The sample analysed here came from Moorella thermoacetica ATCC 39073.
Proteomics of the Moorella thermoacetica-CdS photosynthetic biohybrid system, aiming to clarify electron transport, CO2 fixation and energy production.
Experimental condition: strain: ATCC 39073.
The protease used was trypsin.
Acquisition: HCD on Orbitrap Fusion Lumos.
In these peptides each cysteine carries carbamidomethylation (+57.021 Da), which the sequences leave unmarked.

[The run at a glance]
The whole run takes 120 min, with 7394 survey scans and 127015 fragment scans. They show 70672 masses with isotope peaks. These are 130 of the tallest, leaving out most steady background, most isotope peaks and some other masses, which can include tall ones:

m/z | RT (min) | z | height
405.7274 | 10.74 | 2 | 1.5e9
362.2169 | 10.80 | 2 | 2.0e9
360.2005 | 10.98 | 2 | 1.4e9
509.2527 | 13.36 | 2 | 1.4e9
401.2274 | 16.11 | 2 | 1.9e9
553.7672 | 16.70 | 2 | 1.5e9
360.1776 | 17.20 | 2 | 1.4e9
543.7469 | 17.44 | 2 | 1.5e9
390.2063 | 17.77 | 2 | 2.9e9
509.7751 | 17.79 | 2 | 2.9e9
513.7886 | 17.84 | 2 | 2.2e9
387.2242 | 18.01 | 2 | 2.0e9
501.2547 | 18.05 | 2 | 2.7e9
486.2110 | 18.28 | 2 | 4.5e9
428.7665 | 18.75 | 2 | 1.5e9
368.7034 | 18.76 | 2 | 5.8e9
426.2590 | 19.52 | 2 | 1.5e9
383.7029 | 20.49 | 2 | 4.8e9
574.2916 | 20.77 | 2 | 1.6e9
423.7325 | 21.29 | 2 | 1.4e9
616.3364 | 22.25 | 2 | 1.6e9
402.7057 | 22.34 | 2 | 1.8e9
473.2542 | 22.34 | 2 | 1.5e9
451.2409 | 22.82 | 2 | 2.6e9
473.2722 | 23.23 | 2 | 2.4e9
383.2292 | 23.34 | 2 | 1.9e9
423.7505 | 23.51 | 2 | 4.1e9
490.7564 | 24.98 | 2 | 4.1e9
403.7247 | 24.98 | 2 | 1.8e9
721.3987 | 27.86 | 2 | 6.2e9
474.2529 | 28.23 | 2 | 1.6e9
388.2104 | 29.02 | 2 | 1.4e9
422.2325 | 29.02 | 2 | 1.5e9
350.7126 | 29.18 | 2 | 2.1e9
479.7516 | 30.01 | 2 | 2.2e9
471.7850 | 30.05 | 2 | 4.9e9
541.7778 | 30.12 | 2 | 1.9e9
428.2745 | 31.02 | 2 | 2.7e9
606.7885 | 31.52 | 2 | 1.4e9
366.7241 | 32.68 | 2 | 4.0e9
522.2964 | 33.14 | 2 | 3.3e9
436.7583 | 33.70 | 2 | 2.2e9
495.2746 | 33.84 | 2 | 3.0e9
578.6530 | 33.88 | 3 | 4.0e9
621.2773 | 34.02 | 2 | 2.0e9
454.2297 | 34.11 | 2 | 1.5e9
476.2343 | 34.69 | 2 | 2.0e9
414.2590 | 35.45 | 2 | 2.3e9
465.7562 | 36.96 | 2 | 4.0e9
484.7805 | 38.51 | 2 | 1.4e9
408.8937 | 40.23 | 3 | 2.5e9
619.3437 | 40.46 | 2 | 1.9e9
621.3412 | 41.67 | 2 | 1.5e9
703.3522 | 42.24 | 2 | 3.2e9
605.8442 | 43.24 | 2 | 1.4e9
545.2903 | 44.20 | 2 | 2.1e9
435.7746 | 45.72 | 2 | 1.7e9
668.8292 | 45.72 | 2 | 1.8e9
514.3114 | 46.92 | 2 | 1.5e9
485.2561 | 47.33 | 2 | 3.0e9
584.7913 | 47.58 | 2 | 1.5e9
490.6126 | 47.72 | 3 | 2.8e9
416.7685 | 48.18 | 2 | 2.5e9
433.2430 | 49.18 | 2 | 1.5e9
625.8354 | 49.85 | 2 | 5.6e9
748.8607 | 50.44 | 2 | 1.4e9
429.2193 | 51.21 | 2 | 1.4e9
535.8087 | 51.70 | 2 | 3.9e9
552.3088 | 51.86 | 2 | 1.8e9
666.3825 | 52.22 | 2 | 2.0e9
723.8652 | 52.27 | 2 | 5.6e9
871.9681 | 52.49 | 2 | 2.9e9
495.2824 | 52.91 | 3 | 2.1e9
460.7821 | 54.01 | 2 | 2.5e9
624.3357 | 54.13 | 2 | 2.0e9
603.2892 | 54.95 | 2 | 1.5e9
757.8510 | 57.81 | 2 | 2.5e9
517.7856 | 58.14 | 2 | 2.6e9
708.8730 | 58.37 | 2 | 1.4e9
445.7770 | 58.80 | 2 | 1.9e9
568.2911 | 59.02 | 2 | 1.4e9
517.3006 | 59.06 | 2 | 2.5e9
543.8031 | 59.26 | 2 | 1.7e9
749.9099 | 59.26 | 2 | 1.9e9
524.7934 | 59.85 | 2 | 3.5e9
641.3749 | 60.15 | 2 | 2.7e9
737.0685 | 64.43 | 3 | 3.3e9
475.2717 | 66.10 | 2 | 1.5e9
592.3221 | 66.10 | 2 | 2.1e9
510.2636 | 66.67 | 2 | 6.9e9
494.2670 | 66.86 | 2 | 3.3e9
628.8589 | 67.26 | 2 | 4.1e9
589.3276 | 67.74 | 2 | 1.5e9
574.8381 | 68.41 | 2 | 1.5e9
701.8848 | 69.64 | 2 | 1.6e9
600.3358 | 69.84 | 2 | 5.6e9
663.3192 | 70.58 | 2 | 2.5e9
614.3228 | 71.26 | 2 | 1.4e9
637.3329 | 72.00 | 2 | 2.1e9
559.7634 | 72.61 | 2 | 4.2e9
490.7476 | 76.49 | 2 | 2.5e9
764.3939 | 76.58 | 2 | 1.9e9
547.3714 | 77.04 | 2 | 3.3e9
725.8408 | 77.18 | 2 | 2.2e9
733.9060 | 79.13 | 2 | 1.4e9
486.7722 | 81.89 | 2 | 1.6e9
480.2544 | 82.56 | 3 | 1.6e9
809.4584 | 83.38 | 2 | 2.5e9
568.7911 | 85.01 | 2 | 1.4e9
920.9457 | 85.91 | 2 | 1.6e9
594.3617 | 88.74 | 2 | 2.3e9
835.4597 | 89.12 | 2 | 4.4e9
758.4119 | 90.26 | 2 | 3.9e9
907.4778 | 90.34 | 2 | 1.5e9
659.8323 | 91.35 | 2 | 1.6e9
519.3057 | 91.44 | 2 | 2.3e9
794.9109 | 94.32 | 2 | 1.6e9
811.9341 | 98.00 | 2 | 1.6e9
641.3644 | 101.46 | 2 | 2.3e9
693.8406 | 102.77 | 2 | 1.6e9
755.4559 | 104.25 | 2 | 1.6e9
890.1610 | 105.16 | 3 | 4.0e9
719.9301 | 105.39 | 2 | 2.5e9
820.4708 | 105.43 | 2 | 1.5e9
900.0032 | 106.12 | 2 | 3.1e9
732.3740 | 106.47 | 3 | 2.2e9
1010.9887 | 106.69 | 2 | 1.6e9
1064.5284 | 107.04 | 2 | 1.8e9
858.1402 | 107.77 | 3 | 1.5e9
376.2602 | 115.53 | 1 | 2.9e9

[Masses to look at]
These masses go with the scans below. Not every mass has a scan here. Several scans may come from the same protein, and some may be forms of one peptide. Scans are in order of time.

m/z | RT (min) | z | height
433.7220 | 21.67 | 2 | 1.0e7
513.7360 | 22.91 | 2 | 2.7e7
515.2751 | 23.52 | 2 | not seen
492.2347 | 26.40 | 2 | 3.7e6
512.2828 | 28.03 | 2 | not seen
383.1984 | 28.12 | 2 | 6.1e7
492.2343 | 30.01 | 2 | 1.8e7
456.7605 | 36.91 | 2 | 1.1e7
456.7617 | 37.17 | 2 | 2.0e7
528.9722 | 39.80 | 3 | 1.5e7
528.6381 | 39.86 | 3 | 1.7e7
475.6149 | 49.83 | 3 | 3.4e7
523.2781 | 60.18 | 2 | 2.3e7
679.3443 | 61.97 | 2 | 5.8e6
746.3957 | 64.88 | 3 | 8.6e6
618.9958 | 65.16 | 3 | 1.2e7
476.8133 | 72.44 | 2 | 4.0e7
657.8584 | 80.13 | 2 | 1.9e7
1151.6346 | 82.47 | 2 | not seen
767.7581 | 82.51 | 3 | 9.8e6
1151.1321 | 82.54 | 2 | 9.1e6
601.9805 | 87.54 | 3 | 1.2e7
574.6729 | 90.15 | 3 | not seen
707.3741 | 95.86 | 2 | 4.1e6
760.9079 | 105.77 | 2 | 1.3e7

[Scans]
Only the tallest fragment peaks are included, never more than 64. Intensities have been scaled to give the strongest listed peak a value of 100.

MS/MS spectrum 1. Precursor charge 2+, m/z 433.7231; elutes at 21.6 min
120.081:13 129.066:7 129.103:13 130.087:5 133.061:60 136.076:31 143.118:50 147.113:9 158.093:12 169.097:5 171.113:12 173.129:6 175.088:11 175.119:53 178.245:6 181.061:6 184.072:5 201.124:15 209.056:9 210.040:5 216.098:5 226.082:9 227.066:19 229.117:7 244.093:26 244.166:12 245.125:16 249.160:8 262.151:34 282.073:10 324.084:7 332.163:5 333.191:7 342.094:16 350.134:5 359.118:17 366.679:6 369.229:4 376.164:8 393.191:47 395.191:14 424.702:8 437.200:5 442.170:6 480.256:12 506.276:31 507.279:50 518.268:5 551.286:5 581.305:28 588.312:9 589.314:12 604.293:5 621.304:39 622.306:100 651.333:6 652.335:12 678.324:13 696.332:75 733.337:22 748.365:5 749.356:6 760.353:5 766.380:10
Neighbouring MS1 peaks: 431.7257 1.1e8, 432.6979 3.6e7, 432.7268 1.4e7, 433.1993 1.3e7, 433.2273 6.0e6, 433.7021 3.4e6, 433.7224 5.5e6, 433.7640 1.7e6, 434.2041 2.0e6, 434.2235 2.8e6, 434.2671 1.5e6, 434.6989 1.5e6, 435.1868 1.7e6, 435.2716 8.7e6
Labelled peaks: 120.081 immonium F, 143.118 a2, 158.093 y1-NH3, 171.113 b2, 175.119 y1, 333.191 y3, 480.256 y4, 581.305 y5, 678.324 y6-H2O, 696.332 y6
Potential peptides:
- AVDTFSAR (very strong)
Probably co-isolated: DQDIMSR (2+), giving 244.093 b2, 262.151 y2, 359.118 b3, 393.191 y3, 506.276 y4, 621.304 y5

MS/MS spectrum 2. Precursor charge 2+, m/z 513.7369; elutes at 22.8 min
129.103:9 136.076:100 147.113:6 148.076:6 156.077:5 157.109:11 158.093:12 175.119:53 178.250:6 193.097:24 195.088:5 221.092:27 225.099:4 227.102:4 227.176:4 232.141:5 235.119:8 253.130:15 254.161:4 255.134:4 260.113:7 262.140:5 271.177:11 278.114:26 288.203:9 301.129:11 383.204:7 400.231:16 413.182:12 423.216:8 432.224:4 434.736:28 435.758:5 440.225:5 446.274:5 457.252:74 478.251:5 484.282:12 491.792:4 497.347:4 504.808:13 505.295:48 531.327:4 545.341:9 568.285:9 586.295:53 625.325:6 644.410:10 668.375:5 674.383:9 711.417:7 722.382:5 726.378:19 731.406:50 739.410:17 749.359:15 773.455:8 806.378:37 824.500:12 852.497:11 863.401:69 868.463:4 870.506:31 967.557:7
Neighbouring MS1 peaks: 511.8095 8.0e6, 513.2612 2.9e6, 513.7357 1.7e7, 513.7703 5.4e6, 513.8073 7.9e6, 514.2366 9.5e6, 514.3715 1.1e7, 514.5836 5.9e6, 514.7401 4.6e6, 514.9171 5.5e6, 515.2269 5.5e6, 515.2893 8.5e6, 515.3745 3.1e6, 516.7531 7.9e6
Labelled peaks: 136.076 immonium Y, 157.109 y1-H2O, 158.093 y1-NH3, 175.119 y1, 193.097 a2, 221.092 b2, 232.141 y2, 278.114 b3, 383.204 y4-NH3, 400.231 y4, 440.225 y5-NH3, 457.252 y5, 568.285 y6-H2O, 586.295 y6, 749.359 y7, 806.378 y8, 863.401 y9
Potential peptides:
- YGGYEGPAGR (very strong)
Probably co-isolated: RPELATALR (2+), giving 254.161 b2, 288.203 y2, 531.327 y5, 644.410 y6, 668.375 b6, 739.410 b7, 773.455 y7, 852.497 b8, 870.506 y8

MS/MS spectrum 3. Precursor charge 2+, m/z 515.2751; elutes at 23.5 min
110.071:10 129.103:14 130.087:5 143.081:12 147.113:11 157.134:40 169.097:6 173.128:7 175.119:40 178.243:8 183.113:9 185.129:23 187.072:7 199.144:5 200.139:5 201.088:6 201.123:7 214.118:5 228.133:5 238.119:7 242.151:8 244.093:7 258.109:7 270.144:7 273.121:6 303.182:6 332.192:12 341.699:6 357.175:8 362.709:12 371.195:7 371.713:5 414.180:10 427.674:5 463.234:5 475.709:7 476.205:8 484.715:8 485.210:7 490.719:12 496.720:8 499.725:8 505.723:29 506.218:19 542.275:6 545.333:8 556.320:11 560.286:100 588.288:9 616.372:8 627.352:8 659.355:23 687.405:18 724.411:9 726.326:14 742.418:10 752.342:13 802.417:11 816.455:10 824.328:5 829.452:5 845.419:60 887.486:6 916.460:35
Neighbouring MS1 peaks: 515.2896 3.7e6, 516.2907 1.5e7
Labelled peaks: 129.103 y1-H2O, 130.087 y1-NH3, 147.113 y1, 157.134 a2, 185.129 b2, 187.072 int(GE), 242.151 b3, 258.109 int(AGE), 332.192 y3, 357.175 int(AGEV), 371.195 b4, 414.180 int(PMGQ), 463.234 y4, 560.286 y5, 659.355 y6, 845.419 y8, 916.460 y9
Potential peptides:
- LAGEVPMGQK (very strong)

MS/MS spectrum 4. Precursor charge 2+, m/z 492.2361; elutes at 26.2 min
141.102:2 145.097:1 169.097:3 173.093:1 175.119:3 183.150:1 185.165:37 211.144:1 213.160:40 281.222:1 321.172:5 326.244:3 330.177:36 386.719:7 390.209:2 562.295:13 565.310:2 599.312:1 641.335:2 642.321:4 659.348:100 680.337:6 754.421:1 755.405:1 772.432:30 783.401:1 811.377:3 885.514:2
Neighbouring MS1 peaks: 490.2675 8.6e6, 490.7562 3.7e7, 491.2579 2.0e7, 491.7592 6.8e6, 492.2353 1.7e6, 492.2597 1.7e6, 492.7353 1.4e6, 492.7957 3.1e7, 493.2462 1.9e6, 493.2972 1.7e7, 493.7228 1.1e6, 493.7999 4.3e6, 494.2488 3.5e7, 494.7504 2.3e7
Labelled peaks: 145.097 a2, 173.093 b2, 175.119 y1, 565.310 y5, 680.337 y6, 811.377 y7
Potential peptides:
- ATMDGYAVR (strong)
Probably co-isolated: VILPATSQR (2+), giving 213.160 b2, 326.244 b3, 390.209 y3, 562.295 y5, 659.348 y6, 772.432 y7, 885.514 y8

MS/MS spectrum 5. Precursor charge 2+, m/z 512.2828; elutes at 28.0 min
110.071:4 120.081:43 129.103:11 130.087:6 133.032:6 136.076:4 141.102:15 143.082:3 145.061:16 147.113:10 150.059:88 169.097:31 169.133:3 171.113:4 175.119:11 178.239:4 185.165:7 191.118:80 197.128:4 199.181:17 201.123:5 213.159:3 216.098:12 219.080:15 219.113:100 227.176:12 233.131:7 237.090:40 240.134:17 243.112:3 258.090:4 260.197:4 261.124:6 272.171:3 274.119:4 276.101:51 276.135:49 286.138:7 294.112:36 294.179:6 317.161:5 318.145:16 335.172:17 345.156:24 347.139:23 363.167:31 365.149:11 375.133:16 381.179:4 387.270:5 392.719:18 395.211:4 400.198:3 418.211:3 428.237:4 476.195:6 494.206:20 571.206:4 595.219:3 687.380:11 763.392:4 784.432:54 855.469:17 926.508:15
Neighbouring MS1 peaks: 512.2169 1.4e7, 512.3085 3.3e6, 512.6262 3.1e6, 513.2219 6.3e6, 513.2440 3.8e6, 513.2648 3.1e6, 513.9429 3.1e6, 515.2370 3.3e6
Labelled peaks: 141.102 a2, 169.097 b2, 175.119 y1, 240.134 b3, 387.270 y3, 392.719 y7^2, 428.237 y8^2, 687.380 y6, 784.432 y7, 855.469 y8, 926.508 y9
Potential peptides:
- PAAPGQDLVR (very strong)

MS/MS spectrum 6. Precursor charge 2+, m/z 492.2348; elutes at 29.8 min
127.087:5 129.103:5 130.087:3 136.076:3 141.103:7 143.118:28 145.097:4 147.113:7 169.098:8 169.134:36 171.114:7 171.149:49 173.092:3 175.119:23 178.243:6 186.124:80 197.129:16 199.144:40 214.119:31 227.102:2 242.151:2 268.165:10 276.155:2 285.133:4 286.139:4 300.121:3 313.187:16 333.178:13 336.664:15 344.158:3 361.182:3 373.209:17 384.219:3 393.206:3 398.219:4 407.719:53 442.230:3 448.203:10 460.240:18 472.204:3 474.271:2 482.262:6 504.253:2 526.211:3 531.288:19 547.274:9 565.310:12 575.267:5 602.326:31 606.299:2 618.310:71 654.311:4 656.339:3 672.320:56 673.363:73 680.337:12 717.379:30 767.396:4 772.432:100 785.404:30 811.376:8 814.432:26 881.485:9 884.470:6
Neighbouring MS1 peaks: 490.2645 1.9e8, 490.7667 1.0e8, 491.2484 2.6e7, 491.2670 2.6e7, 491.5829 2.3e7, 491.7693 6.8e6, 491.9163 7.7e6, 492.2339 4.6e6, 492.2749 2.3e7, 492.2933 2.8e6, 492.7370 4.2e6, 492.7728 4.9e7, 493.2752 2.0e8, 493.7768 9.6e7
Same precursor as scan 4, but 4 min later. Recurring here: that scan's b2, y1, y5, y6 and y7.
Labelled peaks: 136.076 immonium Y, 145.097 a2, 173.092 b2, 175.119 y1, 448.203 y8-NH3^2, 565.310 y5, 680.337 y6, 811.376 y7
Potential peptides:
- ATMDGYAVR (strong)
Probably co-isolated: VVLPDSPEK (2+), giving 147.113 y1, 199.144 b2, 276.155 y2, 373.209 y3, 460.240 y4, 575.267 y5, 672.320 y6, 785.404 y7, 884.470 y8

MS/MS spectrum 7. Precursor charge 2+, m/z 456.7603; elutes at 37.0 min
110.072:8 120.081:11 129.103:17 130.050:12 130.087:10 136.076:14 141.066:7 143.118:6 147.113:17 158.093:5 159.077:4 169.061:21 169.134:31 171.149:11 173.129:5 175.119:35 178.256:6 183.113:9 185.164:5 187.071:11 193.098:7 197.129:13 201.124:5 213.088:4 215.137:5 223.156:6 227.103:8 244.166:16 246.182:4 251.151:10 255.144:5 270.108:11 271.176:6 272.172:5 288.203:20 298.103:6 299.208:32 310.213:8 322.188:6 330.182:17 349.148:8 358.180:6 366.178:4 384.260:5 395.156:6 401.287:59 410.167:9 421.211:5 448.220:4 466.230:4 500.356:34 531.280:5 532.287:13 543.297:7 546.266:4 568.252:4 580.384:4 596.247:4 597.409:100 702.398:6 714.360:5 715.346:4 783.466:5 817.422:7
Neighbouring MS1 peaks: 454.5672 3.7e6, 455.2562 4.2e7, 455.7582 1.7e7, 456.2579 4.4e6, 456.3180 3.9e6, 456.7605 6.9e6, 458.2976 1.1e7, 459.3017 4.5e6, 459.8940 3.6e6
Labelled peaks: 158.093 y1-NH3, 159.077 a2, 169.061 b2-H2O, 169.134 int(PV-CO), 175.119 y1, 187.071 b2, 197.129 int(PV), 227.103 int(EP), 271.176 y2-NH3, 288.203 y2, 298.103 b3-H2O, 299.208 y5^2, 310.213 int(PVL), 384.260 y3-NH3, 395.156 b4-H2O, 401.287 y3, 500.356 y4, 580.384 y5-NH3, 597.409 y5, 783.466 y7
Potential peptides:
- EGEPVLLR (very strong)

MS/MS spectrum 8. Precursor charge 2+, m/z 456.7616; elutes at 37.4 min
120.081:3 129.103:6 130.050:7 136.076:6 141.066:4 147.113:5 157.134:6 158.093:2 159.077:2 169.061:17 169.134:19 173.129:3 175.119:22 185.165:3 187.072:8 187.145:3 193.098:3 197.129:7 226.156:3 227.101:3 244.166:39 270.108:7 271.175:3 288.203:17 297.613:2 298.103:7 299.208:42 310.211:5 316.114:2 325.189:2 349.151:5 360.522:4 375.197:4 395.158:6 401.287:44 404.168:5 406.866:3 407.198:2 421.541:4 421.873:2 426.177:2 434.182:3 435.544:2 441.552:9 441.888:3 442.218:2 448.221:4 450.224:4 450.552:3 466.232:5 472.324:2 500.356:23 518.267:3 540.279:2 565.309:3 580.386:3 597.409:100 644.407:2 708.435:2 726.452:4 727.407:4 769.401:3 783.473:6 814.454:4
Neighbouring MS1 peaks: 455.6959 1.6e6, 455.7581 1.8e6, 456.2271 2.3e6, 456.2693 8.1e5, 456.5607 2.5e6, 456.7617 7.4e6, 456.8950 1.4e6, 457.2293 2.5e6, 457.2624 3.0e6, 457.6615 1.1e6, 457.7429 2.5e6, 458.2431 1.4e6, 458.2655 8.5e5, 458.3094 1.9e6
The same precursor as scan 7 and at about the same time. The peaks in common include that scan's b2, y1, y2, y3, y4, y5, y5^2 and y7.
Labelled peaks: 158.093 y1-NH3, 159.077 a2, 169.061 b2-H2O, 169.134 int(PV-CO), 175.119 y1, 187.072 b2, 197.129 int(PV), 227.101 int(EP), 271.175 y2-NH3, 288.203 y2, 298.103 b3-H2O, 299.208 y5^2, 310.211 int(PVL), 316.114 b3, 395.158 b4-H2O, 401.287 y3, 500.356 y4, 580.386 y5-NH3, 597.409 y5, 708.435 y6-H2O, 726.452 y6, 783.473 y7
Potential peptides:
- EGEPVLLR (very strong)

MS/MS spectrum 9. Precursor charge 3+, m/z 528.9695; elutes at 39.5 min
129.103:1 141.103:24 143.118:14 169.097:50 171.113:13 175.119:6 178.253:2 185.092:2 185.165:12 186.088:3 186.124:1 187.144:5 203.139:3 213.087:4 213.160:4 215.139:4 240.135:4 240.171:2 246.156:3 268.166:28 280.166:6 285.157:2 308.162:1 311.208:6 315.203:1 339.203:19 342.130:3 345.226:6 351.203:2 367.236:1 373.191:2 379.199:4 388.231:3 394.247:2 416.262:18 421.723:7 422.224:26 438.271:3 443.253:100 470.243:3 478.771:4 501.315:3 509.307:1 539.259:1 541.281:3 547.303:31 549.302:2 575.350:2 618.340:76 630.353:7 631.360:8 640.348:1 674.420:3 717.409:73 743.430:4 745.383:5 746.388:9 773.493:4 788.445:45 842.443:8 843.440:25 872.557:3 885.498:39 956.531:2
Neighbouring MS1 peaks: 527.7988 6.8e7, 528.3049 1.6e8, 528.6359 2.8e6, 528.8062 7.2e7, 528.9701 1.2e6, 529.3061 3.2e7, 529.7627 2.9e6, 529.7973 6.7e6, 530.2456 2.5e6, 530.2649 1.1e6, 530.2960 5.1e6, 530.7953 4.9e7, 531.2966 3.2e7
Labelled peaks: nothing assigned
Potential peptides: unassigned

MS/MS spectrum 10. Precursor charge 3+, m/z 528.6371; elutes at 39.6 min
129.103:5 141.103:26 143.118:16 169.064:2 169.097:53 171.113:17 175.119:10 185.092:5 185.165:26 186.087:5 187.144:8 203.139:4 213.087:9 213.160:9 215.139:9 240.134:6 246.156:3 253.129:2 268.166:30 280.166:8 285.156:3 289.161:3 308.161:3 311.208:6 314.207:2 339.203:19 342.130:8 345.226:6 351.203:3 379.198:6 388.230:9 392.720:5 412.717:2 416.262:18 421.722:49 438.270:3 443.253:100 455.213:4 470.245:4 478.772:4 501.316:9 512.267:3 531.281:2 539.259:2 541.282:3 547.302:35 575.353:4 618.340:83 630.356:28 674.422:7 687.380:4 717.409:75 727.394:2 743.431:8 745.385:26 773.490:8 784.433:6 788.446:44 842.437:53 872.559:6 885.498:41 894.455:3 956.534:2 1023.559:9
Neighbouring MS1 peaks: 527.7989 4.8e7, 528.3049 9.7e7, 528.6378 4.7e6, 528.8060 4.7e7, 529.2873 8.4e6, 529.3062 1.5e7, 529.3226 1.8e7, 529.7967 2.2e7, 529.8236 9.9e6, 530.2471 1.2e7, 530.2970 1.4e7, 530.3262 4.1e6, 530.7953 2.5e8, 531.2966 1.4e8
Against scan 5, this peptide measures about 560.34 Da heavier. Recurring here: that scan's y1, y6, y7 and y7^2.
Labelled peaks: 143.118 a2, 171.113 b2, 175.119 y1, 392.720 y7^2, 630.356 y5, 687.380 y6, 784.433 y7, 1023.559 y10
Potential peptides:
- VAVYKPAAPGQDLVR (strong)
Probably co-isolated: VAPAVAMAVAR (2+), giving 246.156 y2, 268.166 b3, 339.203 b4, 345.226 y3, 416.262 y4, 438.270 b5, 547.302 y5, 618.340 y6, 717.409 y7, 788.446 y8, 885.498 y9, 956.534 y10

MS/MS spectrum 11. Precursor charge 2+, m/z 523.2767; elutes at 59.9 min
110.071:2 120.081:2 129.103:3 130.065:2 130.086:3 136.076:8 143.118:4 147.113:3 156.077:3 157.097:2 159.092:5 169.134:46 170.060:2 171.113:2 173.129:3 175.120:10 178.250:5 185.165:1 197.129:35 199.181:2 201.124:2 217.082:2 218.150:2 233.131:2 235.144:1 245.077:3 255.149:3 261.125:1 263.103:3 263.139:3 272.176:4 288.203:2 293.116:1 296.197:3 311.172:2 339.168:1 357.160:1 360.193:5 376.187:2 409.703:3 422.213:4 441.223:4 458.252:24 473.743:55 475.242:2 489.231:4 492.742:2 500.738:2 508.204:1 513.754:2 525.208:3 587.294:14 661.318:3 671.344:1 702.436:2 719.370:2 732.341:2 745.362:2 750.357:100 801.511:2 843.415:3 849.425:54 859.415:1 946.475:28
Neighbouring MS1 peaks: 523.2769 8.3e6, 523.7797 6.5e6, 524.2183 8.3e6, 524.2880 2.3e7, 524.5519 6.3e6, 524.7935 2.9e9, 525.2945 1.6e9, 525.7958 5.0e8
Labelled peaks: 136.076 immonium Y, 159.092 immonium W, 169.134 a2, 175.120 y1, 197.129 b2, 235.144 int(VY-CO), 263.139 int(VY), 293.116 int(YE), 296.197 b3, 360.193 int(PVY), 441.223 y3-NH3, 458.252 y3, 473.743 y7^2, 489.231 int(PVYE), 587.294 y4, 732.341 y5-H2O, 750.357 y5, 849.425 y6, 946.475 y7
Potential peptides:
- VPVYEPWR (very strong)

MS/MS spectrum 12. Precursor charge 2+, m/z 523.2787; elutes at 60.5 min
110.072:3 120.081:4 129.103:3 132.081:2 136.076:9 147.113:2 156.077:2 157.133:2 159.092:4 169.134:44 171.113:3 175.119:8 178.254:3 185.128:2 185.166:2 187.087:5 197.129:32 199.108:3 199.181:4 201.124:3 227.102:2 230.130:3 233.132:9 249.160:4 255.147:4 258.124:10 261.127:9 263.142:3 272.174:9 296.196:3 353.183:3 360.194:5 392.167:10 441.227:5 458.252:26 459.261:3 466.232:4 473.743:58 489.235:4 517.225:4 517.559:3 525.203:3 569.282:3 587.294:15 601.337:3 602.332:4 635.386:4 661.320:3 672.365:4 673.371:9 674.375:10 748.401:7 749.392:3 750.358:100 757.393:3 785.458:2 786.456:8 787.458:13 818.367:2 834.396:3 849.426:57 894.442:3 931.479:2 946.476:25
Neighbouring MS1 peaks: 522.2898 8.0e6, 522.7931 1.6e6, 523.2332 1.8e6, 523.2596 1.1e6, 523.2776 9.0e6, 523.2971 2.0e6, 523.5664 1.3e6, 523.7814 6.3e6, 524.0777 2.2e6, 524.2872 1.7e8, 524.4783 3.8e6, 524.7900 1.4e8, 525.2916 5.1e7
The same precursor as scan 11. Recurring here: scan 11's b3, y1, y3, y4, y5, y6, y7 and y7^2.
Labelled peaks: 136.076 immonium Y, 159.092 immonium W, 169.134 a2, 175.119 y1, 197.129 b2, 199.108 int(EP-CO), 227.102 int(EP), 263.142 int(VY), 296.196 b3, 360.194 int(PVY), 441.227 y3-NH3, 458.252 y3, 459.261 b4, 473.743 y7^2, 489.235 int(PVYE), 569.282 y4-H2O, 587.294 y4, 750.358 y5, 849.426 y6, 946.476 y7
Potential peptides:
- VPVYEPWR (strong)

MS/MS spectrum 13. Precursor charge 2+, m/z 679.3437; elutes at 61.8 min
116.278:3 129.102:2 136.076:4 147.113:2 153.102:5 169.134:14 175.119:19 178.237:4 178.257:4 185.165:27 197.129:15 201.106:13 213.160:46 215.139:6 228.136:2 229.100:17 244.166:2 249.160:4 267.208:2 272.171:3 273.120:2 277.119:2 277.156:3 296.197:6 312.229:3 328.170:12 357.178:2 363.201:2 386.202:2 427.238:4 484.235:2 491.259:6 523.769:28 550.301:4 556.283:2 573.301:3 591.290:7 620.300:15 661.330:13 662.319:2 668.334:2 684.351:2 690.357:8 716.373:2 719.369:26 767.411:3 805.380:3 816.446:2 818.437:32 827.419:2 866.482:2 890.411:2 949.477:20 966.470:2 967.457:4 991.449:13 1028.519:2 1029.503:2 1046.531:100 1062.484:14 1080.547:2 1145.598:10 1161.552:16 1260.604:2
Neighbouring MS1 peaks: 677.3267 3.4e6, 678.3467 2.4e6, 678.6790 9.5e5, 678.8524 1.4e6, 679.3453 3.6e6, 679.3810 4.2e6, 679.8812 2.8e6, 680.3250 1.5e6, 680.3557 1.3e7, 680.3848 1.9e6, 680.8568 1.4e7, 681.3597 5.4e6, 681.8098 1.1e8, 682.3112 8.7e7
Labelled peaks: 169.134 a2, 175.119 y1, 197.129 b2, 228.136 int(VAG), 273.120 y2-NH3, 296.197 b3, 357.178 int(VAGE), 591.290 y5, 690.357 y6, 805.380 y7, 991.449 y9, 1062.484 y10, 1161.552 y11
Potential peptides:
- PVVAGEDVPGFDR (very strong)

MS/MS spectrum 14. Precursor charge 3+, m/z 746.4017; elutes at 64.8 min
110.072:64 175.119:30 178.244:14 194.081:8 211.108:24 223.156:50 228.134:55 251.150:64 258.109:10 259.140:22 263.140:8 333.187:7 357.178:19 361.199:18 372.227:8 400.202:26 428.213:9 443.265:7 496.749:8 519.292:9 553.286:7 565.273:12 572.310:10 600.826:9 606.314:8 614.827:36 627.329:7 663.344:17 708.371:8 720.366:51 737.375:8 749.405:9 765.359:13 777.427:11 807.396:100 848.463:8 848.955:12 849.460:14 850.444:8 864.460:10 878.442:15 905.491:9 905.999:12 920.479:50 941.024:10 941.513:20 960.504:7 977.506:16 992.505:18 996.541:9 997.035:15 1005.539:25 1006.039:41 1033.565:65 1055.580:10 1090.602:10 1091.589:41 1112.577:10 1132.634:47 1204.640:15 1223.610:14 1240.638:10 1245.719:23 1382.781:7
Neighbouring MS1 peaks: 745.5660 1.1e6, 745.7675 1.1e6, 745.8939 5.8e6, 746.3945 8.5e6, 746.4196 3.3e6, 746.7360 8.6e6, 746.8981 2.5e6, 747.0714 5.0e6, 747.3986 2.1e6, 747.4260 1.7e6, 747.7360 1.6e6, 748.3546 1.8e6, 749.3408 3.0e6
Labelled peaks: 110.072 immonium H, 175.119 y1, 211.108 b2-NH3, 223.156 int(HL-CO), 228.134 b2, 251.150 int(HL), 258.109 int(QE), 259.140 y2-NH3, 333.187 y3, 357.178 b3, 428.213 b4, 496.749 b9^2, 519.292 y5, 553.286 b10^2, 606.314 y6, 663.344 y7, 720.366 y8, 807.396 y9, 848.955 y17^2, 849.460 y17^2+i, 905.491 y18^2, 905.999 y18^2+i, 920.479 y10, 941.024 y19^2, 996.541 y20-H2O^2, 997.035 y20-NH3^2, 1005.539 y20^2, 1006.039 y20^2+i, 1033.565 y11, 1132.634 y12, 1204.640 b11, 1245.719 y13, 1382.781 y14
Potential peptides:
- VQEALAENHLVLLSGGSSVGTR (very strong)

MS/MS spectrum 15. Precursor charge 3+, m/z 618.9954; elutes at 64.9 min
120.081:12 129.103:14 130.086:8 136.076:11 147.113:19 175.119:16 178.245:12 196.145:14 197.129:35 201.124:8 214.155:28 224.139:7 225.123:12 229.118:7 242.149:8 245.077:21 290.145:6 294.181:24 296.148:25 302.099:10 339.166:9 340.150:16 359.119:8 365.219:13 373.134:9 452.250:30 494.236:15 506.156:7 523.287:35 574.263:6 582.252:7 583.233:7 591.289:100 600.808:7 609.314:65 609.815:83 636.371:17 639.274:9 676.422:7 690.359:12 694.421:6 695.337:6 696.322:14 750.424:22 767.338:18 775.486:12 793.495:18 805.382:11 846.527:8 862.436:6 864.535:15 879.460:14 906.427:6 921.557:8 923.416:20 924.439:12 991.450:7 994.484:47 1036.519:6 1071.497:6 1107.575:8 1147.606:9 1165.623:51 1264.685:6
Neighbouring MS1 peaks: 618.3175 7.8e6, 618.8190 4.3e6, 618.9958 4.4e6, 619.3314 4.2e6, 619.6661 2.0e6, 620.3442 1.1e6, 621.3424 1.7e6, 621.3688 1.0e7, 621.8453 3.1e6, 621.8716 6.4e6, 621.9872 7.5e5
Compared with scan 13, the neutral mass is about 497.29 Da heavier. Shared peaks include scan 13's y1, y5, y6, y7 and y9. Moved by the same mass: that scan's b2 to 694.421 (b6 here), b3 to 793.495 (b7 here).
Labelled peaks: 120.081 immonium F, 175.119 y1, 225.123 b2-H2O, 290.145 y2, 296.148 y5^2, 302.099 int(GED), 373.134 int(AGED), 494.236 y4, 574.263 y5-NH3, 591.289 y5, 676.422 b6-H2O, 690.359 y6, 694.421 b6, 775.486 b7-H2O, 793.495 b7, 805.382 y7, 846.527 b8-H2O, 864.535 b8, 921.557 b9, 991.450 y9, 1147.606 b11-H2O, 1165.623 b11, 1264.685 b12
Potential peptides:
- ELVRPVVAGEDVPGFDR (very strong)
Probably co-isolated: QLDENLASAFK (2+), giving 147.113 y1, 242.149 b2, 294.181 y2, 365.219 y3, 452.250 y4, 523.287 y5, 636.371 y6, 879.460 y8, 994.484 y9, 1107.575 y10

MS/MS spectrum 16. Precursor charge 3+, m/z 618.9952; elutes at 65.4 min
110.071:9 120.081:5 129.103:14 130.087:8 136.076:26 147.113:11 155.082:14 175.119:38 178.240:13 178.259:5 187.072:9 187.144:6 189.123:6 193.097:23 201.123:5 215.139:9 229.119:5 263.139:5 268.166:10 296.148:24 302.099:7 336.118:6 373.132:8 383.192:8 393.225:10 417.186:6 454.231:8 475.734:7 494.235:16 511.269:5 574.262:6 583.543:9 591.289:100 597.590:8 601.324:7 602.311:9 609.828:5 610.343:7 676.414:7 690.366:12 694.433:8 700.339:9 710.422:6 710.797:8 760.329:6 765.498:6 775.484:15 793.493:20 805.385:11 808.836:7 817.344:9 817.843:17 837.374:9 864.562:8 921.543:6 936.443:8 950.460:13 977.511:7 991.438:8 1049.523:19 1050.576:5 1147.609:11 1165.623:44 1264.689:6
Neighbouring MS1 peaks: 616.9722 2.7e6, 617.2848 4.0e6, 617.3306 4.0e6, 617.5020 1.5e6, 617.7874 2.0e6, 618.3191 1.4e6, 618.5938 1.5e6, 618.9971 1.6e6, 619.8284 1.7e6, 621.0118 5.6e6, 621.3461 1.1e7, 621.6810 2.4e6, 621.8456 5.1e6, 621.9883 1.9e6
Same precursor as scan 15. Recurring here: scan 15's b11, b12, y1, y4, y5, y5^2, y7 and y9.
Labelled peaks: 120.081 immonium F, 155.082 int(PG), 175.119 y1, 187.072 int(GE), 215.139 a2, 296.148 y5^2, 302.099 int(GED), 494.235 y4, 574.262 y5-NH3, 591.289 y5, 676.414 b6-H2O, 765.498 a7, 775.484 b7-H2O, 793.493 b7, 805.385 y7, 921.543 b9, 991.438 y9, 1147.609 b11-H2O, 1165.623 b11, 1264.689 b12
Potential peptides:
- ELVRPVVAGEDVPGFDR (very strong)

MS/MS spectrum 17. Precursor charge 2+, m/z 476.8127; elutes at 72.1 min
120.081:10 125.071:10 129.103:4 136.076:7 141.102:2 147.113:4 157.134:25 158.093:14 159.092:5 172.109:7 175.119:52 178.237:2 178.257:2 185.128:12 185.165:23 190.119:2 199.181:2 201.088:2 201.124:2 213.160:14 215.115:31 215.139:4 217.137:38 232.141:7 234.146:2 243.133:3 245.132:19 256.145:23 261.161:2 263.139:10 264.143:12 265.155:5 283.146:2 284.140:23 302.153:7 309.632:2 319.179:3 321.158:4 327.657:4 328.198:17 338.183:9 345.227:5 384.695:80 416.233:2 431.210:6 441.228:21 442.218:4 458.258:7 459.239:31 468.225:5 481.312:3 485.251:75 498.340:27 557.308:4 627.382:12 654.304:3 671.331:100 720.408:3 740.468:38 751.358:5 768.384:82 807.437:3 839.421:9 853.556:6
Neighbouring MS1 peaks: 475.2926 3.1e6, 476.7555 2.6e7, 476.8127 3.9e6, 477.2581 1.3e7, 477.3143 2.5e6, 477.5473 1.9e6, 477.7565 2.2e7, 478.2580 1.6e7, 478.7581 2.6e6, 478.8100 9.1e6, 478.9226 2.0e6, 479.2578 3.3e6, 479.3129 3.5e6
Labelled peaks: 158.093 y1-NH3, 175.119 y1, 185.165 a2, 213.160 b2, 481.312 y4-NH3, 498.340 y4, 627.382 y5, 740.468 y6, 853.556 y7
Potential peptides:
- VLLEPLLR (moderate)
- VLIEPLLR (very weak)
Probably co-isolated: IAPWFYR (2+), giving 185.128 b2, 338.183 y2, 485.251 y3, 671.331 y4, 768.384 y5, 839.421 y6

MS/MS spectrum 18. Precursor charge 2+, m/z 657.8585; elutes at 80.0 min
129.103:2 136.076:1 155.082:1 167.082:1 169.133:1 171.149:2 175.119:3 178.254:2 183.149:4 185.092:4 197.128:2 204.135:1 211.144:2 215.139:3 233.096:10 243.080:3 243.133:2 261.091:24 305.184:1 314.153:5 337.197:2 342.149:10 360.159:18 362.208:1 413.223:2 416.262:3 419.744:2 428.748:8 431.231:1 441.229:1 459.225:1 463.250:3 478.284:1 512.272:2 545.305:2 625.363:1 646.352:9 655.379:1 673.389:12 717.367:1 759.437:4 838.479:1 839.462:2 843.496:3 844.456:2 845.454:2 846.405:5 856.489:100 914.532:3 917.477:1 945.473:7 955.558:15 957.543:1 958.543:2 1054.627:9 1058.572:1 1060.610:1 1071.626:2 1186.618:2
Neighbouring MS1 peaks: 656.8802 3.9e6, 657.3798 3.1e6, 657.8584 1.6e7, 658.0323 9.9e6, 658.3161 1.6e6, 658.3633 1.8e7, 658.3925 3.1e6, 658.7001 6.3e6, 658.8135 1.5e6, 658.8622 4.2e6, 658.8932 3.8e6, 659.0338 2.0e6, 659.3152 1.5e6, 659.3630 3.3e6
Labelled peaks: 169.133 int(VP-CO), 175.119 y1, 183.149 int(PL-CO), 197.128 int(VP), 211.144 int(PL), 215.139 int(LT), 233.096 a2, 243.080 b2-H2O, 261.091 b2, 342.149 b3-H2O, 360.159 b3, 416.262 y4, 419.744 y8-H2O^2, 428.748 y8^2, 431.231 a4, 459.225 b4, 478.284 y9^2, 512.272 int(PLTEA), 545.305 y5, 646.352 y6, 759.437 y7, 838.479 y8-H2O, 839.462 y8-NH3, 856.489 y8, 955.558 y9, 1054.627 y10
Potential peptides:
- EMVVPLTEALGR (very strong)
Probably co-isolated: KTGLMDAEVIAGIPISATGK (3+), giving 204.135 y2, 305.184 y3, 463.250 y5, 673.389 y7, 843.496 y9, 846.405 b8, 914.532 y10, 945.473 b9, 1186.618 b12

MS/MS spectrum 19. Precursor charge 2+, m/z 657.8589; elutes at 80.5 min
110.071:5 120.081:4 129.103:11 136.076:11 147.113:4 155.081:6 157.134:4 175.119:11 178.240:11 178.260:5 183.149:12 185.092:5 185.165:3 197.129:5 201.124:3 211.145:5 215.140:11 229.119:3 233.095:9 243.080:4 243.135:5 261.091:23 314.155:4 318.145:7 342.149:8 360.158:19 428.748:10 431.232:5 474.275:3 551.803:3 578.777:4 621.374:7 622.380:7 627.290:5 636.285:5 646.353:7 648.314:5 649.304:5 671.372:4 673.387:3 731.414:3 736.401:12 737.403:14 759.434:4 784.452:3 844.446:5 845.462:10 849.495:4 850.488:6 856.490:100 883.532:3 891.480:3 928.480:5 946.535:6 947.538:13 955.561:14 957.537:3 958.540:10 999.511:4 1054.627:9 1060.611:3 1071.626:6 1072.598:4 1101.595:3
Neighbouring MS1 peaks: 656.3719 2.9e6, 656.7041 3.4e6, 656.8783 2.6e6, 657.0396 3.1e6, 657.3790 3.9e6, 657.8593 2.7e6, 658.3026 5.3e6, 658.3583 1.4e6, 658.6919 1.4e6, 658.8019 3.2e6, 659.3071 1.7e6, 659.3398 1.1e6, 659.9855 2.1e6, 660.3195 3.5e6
The same precursor as scan 18. Shared peaks include scan 18's b3, y1, y6, y7, y8, y8^2, y9 and y10.
Labelled peaks: 175.119 y1, 183.149 int(PL-CO), 197.129 int(VP), 211.145 int(PL), 215.140 int(LT), 233.095 a2, 243.080 b2-H2O, 261.091 b2, 342.149 b3-H2O, 360.158 b3, 428.748 y8^2, 646.353 y6, 759.434 y7, 856.490 y8, 955.561 y9, 1054.627 y10
Potential peptides:
- EMVVPLTEALGR (very strong)

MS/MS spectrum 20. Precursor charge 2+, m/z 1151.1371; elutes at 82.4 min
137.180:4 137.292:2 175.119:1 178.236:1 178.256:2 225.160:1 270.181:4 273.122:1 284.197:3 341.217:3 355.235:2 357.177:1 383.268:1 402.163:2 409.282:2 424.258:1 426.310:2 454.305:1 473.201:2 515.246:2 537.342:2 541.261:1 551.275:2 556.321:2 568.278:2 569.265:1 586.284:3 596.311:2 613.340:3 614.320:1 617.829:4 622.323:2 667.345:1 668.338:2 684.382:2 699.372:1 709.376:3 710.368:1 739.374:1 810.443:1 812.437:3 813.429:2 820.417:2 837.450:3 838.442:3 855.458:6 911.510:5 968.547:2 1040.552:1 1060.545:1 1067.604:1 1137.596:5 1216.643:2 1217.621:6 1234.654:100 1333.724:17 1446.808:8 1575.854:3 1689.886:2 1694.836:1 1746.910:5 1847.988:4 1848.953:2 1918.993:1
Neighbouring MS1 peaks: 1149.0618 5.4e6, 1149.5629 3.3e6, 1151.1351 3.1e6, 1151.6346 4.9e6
Labelled peaks: 175.119 y1, 270.181 b3, 273.122 int(TGN), 284.197 int(GIL), 355.235 int(GILA), 357.177 int(NEI), 383.268 b4, 402.163 int(TGNE), 426.310 a5, 454.305 b5, 537.342 b6-H2O, 556.321 y5, 596.311 y6-NH3, 613.340 y6, 617.829 y12^2, 622.323 int(PPEVQA), 667.345 y7-NH3, 684.382 y7, 709.376 b8-NH3, 812.437 y8, 837.450 b9-H2O, 838.442 b9-NH3, 855.458 b9, 911.510 y9, 968.547 b10, 1040.552 y10, 1067.604 b11, 1137.596 y11, 1216.643 y12-H2O, 1217.621 y12-NH3, 1234.654 y12, 1333.724 y13, 1446.808 y14, 1575.854 y15, 1689.886 y16, 1746.910 y17, 1847.988 y18, 1918.993 y19
Potential peptides:
- VGILATGNEIVPPEVQAGPGQVR (very strong)

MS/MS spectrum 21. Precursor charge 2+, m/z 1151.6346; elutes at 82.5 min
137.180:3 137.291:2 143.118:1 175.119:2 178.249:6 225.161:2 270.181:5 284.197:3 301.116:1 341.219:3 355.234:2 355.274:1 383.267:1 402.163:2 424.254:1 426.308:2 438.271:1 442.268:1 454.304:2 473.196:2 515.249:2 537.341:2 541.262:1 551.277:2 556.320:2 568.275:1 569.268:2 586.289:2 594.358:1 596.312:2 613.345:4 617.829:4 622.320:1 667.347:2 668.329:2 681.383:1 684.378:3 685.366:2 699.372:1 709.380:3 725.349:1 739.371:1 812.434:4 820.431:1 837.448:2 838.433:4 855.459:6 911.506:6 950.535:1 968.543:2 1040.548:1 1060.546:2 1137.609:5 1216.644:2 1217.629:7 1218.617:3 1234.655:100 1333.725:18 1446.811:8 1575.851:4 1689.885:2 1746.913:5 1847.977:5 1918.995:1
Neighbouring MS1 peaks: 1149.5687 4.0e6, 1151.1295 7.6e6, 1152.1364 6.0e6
Labelled peaks: 175.119 y1, 270.181 b3, 284.197 int(GIL), 301.116 int(GNE), 355.234 int(GILA), 355.274 a4, 383.267 b4, 402.163 int(TGNE), 426.308 a5, 454.304 b5, 537.341 b6-H2O, 556.320 y5, 594.358 b7-H2O, 596.312 y6-NH3, 613.345 y6, 617.829 y12^2, 622.320 int(PPEVQA), 667.347 y7-NH3, 684.378 y7, 709.380 b8-NH3, 812.434 y8, 837.448 b9-H2O, 838.433 b9-NH3, 855.459 b9, 911.506 y9, 950.535 b10-H2O, 968.543 b10, 1040.548 y10, 1137.609 y11, 1216.644 y12-H2O, 1217.629 y12-NH3, 1234.655 y12, 1333.725 y13, 1446.811 y14, 1575.851 y15, 1689.885 y16, 1746.913 y17, 1847.977 y18, 1918.995 y19
Potential peptides:
- VGILATGNEIVPPEVQAGPGQVR isolated at M+1 (very strong)

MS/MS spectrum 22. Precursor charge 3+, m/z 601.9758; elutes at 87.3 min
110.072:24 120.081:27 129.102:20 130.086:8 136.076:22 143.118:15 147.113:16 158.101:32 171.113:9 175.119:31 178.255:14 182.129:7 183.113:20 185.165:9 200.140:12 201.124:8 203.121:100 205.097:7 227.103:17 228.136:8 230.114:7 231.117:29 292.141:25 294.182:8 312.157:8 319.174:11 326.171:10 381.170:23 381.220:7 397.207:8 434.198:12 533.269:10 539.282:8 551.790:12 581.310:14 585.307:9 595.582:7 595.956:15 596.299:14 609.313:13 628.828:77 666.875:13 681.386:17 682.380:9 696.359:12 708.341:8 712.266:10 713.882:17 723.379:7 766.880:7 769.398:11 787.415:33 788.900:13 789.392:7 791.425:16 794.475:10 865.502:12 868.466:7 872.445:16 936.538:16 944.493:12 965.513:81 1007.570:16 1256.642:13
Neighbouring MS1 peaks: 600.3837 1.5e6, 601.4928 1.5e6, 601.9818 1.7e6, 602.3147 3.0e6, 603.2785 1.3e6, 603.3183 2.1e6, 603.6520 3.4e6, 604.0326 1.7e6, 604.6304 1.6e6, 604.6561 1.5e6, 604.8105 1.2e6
Labelled peaks: 110.072 immonium H, 120.081 immonium F, 129.102 y1-H2O, 130.086 y1-NH3, 143.118 int(GL-CO), 147.113 y1, 171.113 int(GL), 203.121 a2, 205.097 int(FG), 231.117 b2, 292.141 int(PGH), 294.182 y2, 551.790 y10^2, 585.307 int(PVSAMV), 596.299 p-NH3^3, 628.828 y12^2, 713.882 y14^2, 769.398 y7, 787.415 y15^2, 868.466 y8, 965.513 y9, 1256.642 y12
Potential peptides:
- MVFGLPGHPVSAMVSFK (strong)

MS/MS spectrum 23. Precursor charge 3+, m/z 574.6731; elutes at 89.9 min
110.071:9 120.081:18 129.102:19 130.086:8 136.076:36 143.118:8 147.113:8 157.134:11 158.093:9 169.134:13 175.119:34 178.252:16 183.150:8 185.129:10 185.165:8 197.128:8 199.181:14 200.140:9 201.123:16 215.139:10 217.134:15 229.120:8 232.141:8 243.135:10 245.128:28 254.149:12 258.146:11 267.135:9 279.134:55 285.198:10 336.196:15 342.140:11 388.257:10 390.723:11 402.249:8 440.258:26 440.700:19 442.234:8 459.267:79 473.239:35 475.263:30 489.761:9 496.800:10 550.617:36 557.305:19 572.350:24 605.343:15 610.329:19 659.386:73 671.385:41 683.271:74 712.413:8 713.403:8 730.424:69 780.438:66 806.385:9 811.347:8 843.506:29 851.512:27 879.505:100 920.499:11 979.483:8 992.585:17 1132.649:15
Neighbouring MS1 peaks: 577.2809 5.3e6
Labelled peaks: 157.134 int(LA-CO), 158.093 y1-NH3, 175.119 y1, 185.129 int(LA), 201.123 int(SL), 229.120 int(DL), 258.146 int(SLG), 390.723 b7^2, 402.249 y3, 440.258 b8^2, 442.234 y4-NH3, 459.267 y4, 496.800 b9^2, 572.350 y5, 605.343 y12-H2O^2, 610.329 b5, 659.386 y6, 712.413 y7-H2O, 713.403 y7-NH3, 730.424 y7, 780.438 b7, 843.506 y8, 851.512 a8, 879.505 b8, 992.585 b9, 1132.649 b11-H2O
Potential peptides:
- LRPQDLGVLASLGINR (very strong)

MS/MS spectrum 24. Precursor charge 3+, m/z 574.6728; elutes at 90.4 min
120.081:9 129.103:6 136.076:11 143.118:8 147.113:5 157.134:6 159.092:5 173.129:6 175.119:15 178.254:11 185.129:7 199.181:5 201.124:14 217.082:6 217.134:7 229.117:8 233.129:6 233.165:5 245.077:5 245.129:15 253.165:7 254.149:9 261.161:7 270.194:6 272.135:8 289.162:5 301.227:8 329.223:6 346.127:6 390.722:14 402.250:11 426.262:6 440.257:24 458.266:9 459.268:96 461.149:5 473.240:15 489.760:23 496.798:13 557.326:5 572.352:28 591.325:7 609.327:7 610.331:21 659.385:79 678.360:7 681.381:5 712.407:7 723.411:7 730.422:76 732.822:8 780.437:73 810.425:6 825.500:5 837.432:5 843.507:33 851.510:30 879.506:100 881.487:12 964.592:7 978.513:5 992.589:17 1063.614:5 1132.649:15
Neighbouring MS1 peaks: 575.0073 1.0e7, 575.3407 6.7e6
Same precursor as scan 23 and at about the same time. The peaks in common include scan 23's b9^2, y1, y3, y4, y5, y6, y7 and y8.
Labelled peaks: 157.134 int(LA-CO), 173.129 int(SL-CO), 175.119 y1, 185.129 int(LA), 201.124 int(SL), 229.117 int(DL), 253.165 b2-NH3, 270.194 b2, 272.135 y2-NH3, 289.162 y2, 390.722 b7^2, 402.250 y3, 440.257 b8^2, 459.268 y4, 496.798 b9^2, 572.352 y5, 610.331 b5, 659.385 y6, 712.407 y7-H2O, 723.411 b6, 730.422 y7, 780.437 b7, 825.500 y8-H2O, 843.507 y8, 851.510 a8, 879.506 b8, 964.592 a9, 992.589 b9, 1132.649 b11-H2O
Potential peptides:
- LRPQDLGVLASLGINR (very strong)

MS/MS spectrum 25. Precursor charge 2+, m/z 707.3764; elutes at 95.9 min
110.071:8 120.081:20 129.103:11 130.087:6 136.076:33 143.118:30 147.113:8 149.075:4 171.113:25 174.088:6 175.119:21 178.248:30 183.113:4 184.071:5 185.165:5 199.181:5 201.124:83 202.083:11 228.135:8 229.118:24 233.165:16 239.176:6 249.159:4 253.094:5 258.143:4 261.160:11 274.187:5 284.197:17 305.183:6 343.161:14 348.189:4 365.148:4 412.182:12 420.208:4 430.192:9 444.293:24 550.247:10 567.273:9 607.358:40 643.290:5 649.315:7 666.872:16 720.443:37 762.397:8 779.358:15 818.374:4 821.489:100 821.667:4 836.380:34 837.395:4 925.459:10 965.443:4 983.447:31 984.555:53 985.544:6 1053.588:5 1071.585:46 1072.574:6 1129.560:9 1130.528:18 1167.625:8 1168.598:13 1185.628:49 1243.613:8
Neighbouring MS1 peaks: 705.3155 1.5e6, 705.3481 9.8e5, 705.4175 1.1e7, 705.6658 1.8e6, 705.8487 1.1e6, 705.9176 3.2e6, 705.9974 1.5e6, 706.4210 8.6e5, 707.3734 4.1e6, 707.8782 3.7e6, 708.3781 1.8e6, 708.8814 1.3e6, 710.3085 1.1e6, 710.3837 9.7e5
Labelled peaks: 136.076 immonium Y, 174.088 int(NS-CO), 175.119 y1, 184.071 int(NS-H2O), 201.124 a2, 202.083 int(NS), 228.135 int(IN), 229.118 b2, 274.187 y2, 343.161 b3, 365.148 int(NSY), 412.182 b4-H2O, 430.192 b4, 444.293 y4, 607.358 y5, 720.443 y6, 821.489 y7, 984.555 y8, 1071.585 y9, 1167.625 y10-H2O, 1168.598 y10-NH3, 1185.628 y10
Potential peptides:
- DINSYTLYGLVR (very strong)
Probably co-isolated: AVLFFGPDFDGTK (2+), giving 147.113 y1, 171.113 b2, 284.197 b3, 305.183 y3, 420.208 y4, 779.358 y7, 836.380 y8, 983.447 y9

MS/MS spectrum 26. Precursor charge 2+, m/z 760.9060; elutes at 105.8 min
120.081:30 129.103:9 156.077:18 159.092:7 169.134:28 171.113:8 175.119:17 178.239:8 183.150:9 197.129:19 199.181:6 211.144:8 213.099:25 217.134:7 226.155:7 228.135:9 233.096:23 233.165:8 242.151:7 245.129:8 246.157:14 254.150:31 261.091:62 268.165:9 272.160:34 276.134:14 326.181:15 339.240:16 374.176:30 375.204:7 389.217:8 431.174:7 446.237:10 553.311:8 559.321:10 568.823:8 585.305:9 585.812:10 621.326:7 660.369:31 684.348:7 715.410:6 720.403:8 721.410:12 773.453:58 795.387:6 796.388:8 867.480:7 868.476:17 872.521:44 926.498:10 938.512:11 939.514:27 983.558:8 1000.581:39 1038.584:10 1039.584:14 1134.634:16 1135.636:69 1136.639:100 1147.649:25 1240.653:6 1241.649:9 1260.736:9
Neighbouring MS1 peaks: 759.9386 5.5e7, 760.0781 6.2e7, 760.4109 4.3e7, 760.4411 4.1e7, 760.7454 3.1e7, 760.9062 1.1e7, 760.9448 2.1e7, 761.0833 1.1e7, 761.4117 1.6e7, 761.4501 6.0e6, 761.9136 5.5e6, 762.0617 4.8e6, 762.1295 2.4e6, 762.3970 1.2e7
Labelled peaks: 120.081 immonium F, 175.119 y1, 233.096 a2, 246.157 y2, 261.091 b2, 374.176 b3, 375.204 int(FQV), 389.217 int(LFQ), 446.237 y4, 559.321 y5, 660.369 y6, 773.453 y7, 872.521 y8, 983.558 y9-NH3, 1000.581 y9, 1147.649 y10, 1260.736 y11
Potential peptides:
- MELFQVITLAEAR (strong)

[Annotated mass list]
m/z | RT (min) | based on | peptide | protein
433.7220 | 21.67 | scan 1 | AVDTFSAR | Molybdopterin molybdenumtransferase (Q2RGL0)
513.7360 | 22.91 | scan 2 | YGGYEGPAGR | Molybdopterin molybdenumtransferase (Q2RGL0)
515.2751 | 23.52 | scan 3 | LAGEVPMGQK | Molybdopterin molybdenumtransferase (Q2RGL0)
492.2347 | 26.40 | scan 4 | ATMDGYAVR | Molybdopterin molybdenumtransferase (Q2RGL0)
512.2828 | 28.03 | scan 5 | PAAPGQDLVR | Molybdopterin molybdenumtransferase (Q2RGL0)
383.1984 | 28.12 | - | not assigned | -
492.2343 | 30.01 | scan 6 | ATMDGYAVR | Molybdopterin molybdenumtransferase (Q2RGL0)
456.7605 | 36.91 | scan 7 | EGEPVLLR | Molybdopterin molybdenumtransferase (Q2RGL0)
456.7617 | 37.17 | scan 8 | EGEPVLLR | Molybdopterin molybdenumtransferase (Q2RGL0)
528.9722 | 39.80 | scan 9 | not assigned | -
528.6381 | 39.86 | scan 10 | VAVYKPAAPGQDLVR | Molybdopterin molybdenumtransferase (Q2RGL0)
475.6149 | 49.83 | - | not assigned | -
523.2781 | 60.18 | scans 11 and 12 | VPVYEPWR | Molybdopterin molybdenumtransferase (Q2RGL0)
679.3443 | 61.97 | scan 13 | PVVAGEDVPGFDR | Molybdopterin molybdenumtransferase (Q2RGL0)
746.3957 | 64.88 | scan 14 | VQEALAENHLVLLSGGSSVGTR | Molybdopterin molybdenumtransferase (Q2RGL0)
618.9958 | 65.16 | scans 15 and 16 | ELVRPVVAGEDVPGFDR | Molybdopterin molybdenumtransferase (Q2RGL0)
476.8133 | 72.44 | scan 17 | VLLEPLLR (I or L uncertain) | Molybdopterin molybdenumtransferase (Q2RGL0)
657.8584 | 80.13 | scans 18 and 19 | EMVVPLTEALGR | Molybdopterin molybdenumtransferase (Q2RGL0)
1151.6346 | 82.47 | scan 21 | VGILATGNEIVPPEVQAGPGQVR isolated at M+1 | Molybdopterin molybdenumtransferase (Q2RGL0)
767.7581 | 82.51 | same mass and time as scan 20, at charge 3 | VGILATGNEIVPPEVQAGPGQVR | Molybdopterin molybdenumtransferase (Q2RGL0)
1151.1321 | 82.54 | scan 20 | VGILATGNEIVPPEVQAGPGQVR | Molybdopterin molybdenumtransferase (Q2RGL0)
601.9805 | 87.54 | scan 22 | MVFGLPGHPVSAMVSFK | Molybdopterin molybdenumtransferase (Q2RGL0)
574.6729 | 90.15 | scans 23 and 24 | LRPQDLGVLASLGINR | Molybdopterin molybdenumtransferase (Q2RGL0)
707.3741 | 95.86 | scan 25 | DINSYTLYGLVR | Molybdopterin molybdenumtransferase (Q2RGL0)
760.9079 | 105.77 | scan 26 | MELFQVITLAEAR | Molybdopterin molybdenumtransferase (Q2RGL0)

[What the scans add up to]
- Scans 1, 2, 3, 4, 5, 6, 7, 8, 10, 11, 12, 13, 14, 15, 16, 17, 18, 19, 20, 21, 22, 23, 24, 25 and 26: 18 peptides of Molybdopterin molybdenumtransferase (Moth_2137, Q2RGL0). These scans cover residues 1-13, 27-90, 130-144, 162-220, 243-264 and 301-335 of its 409 residues.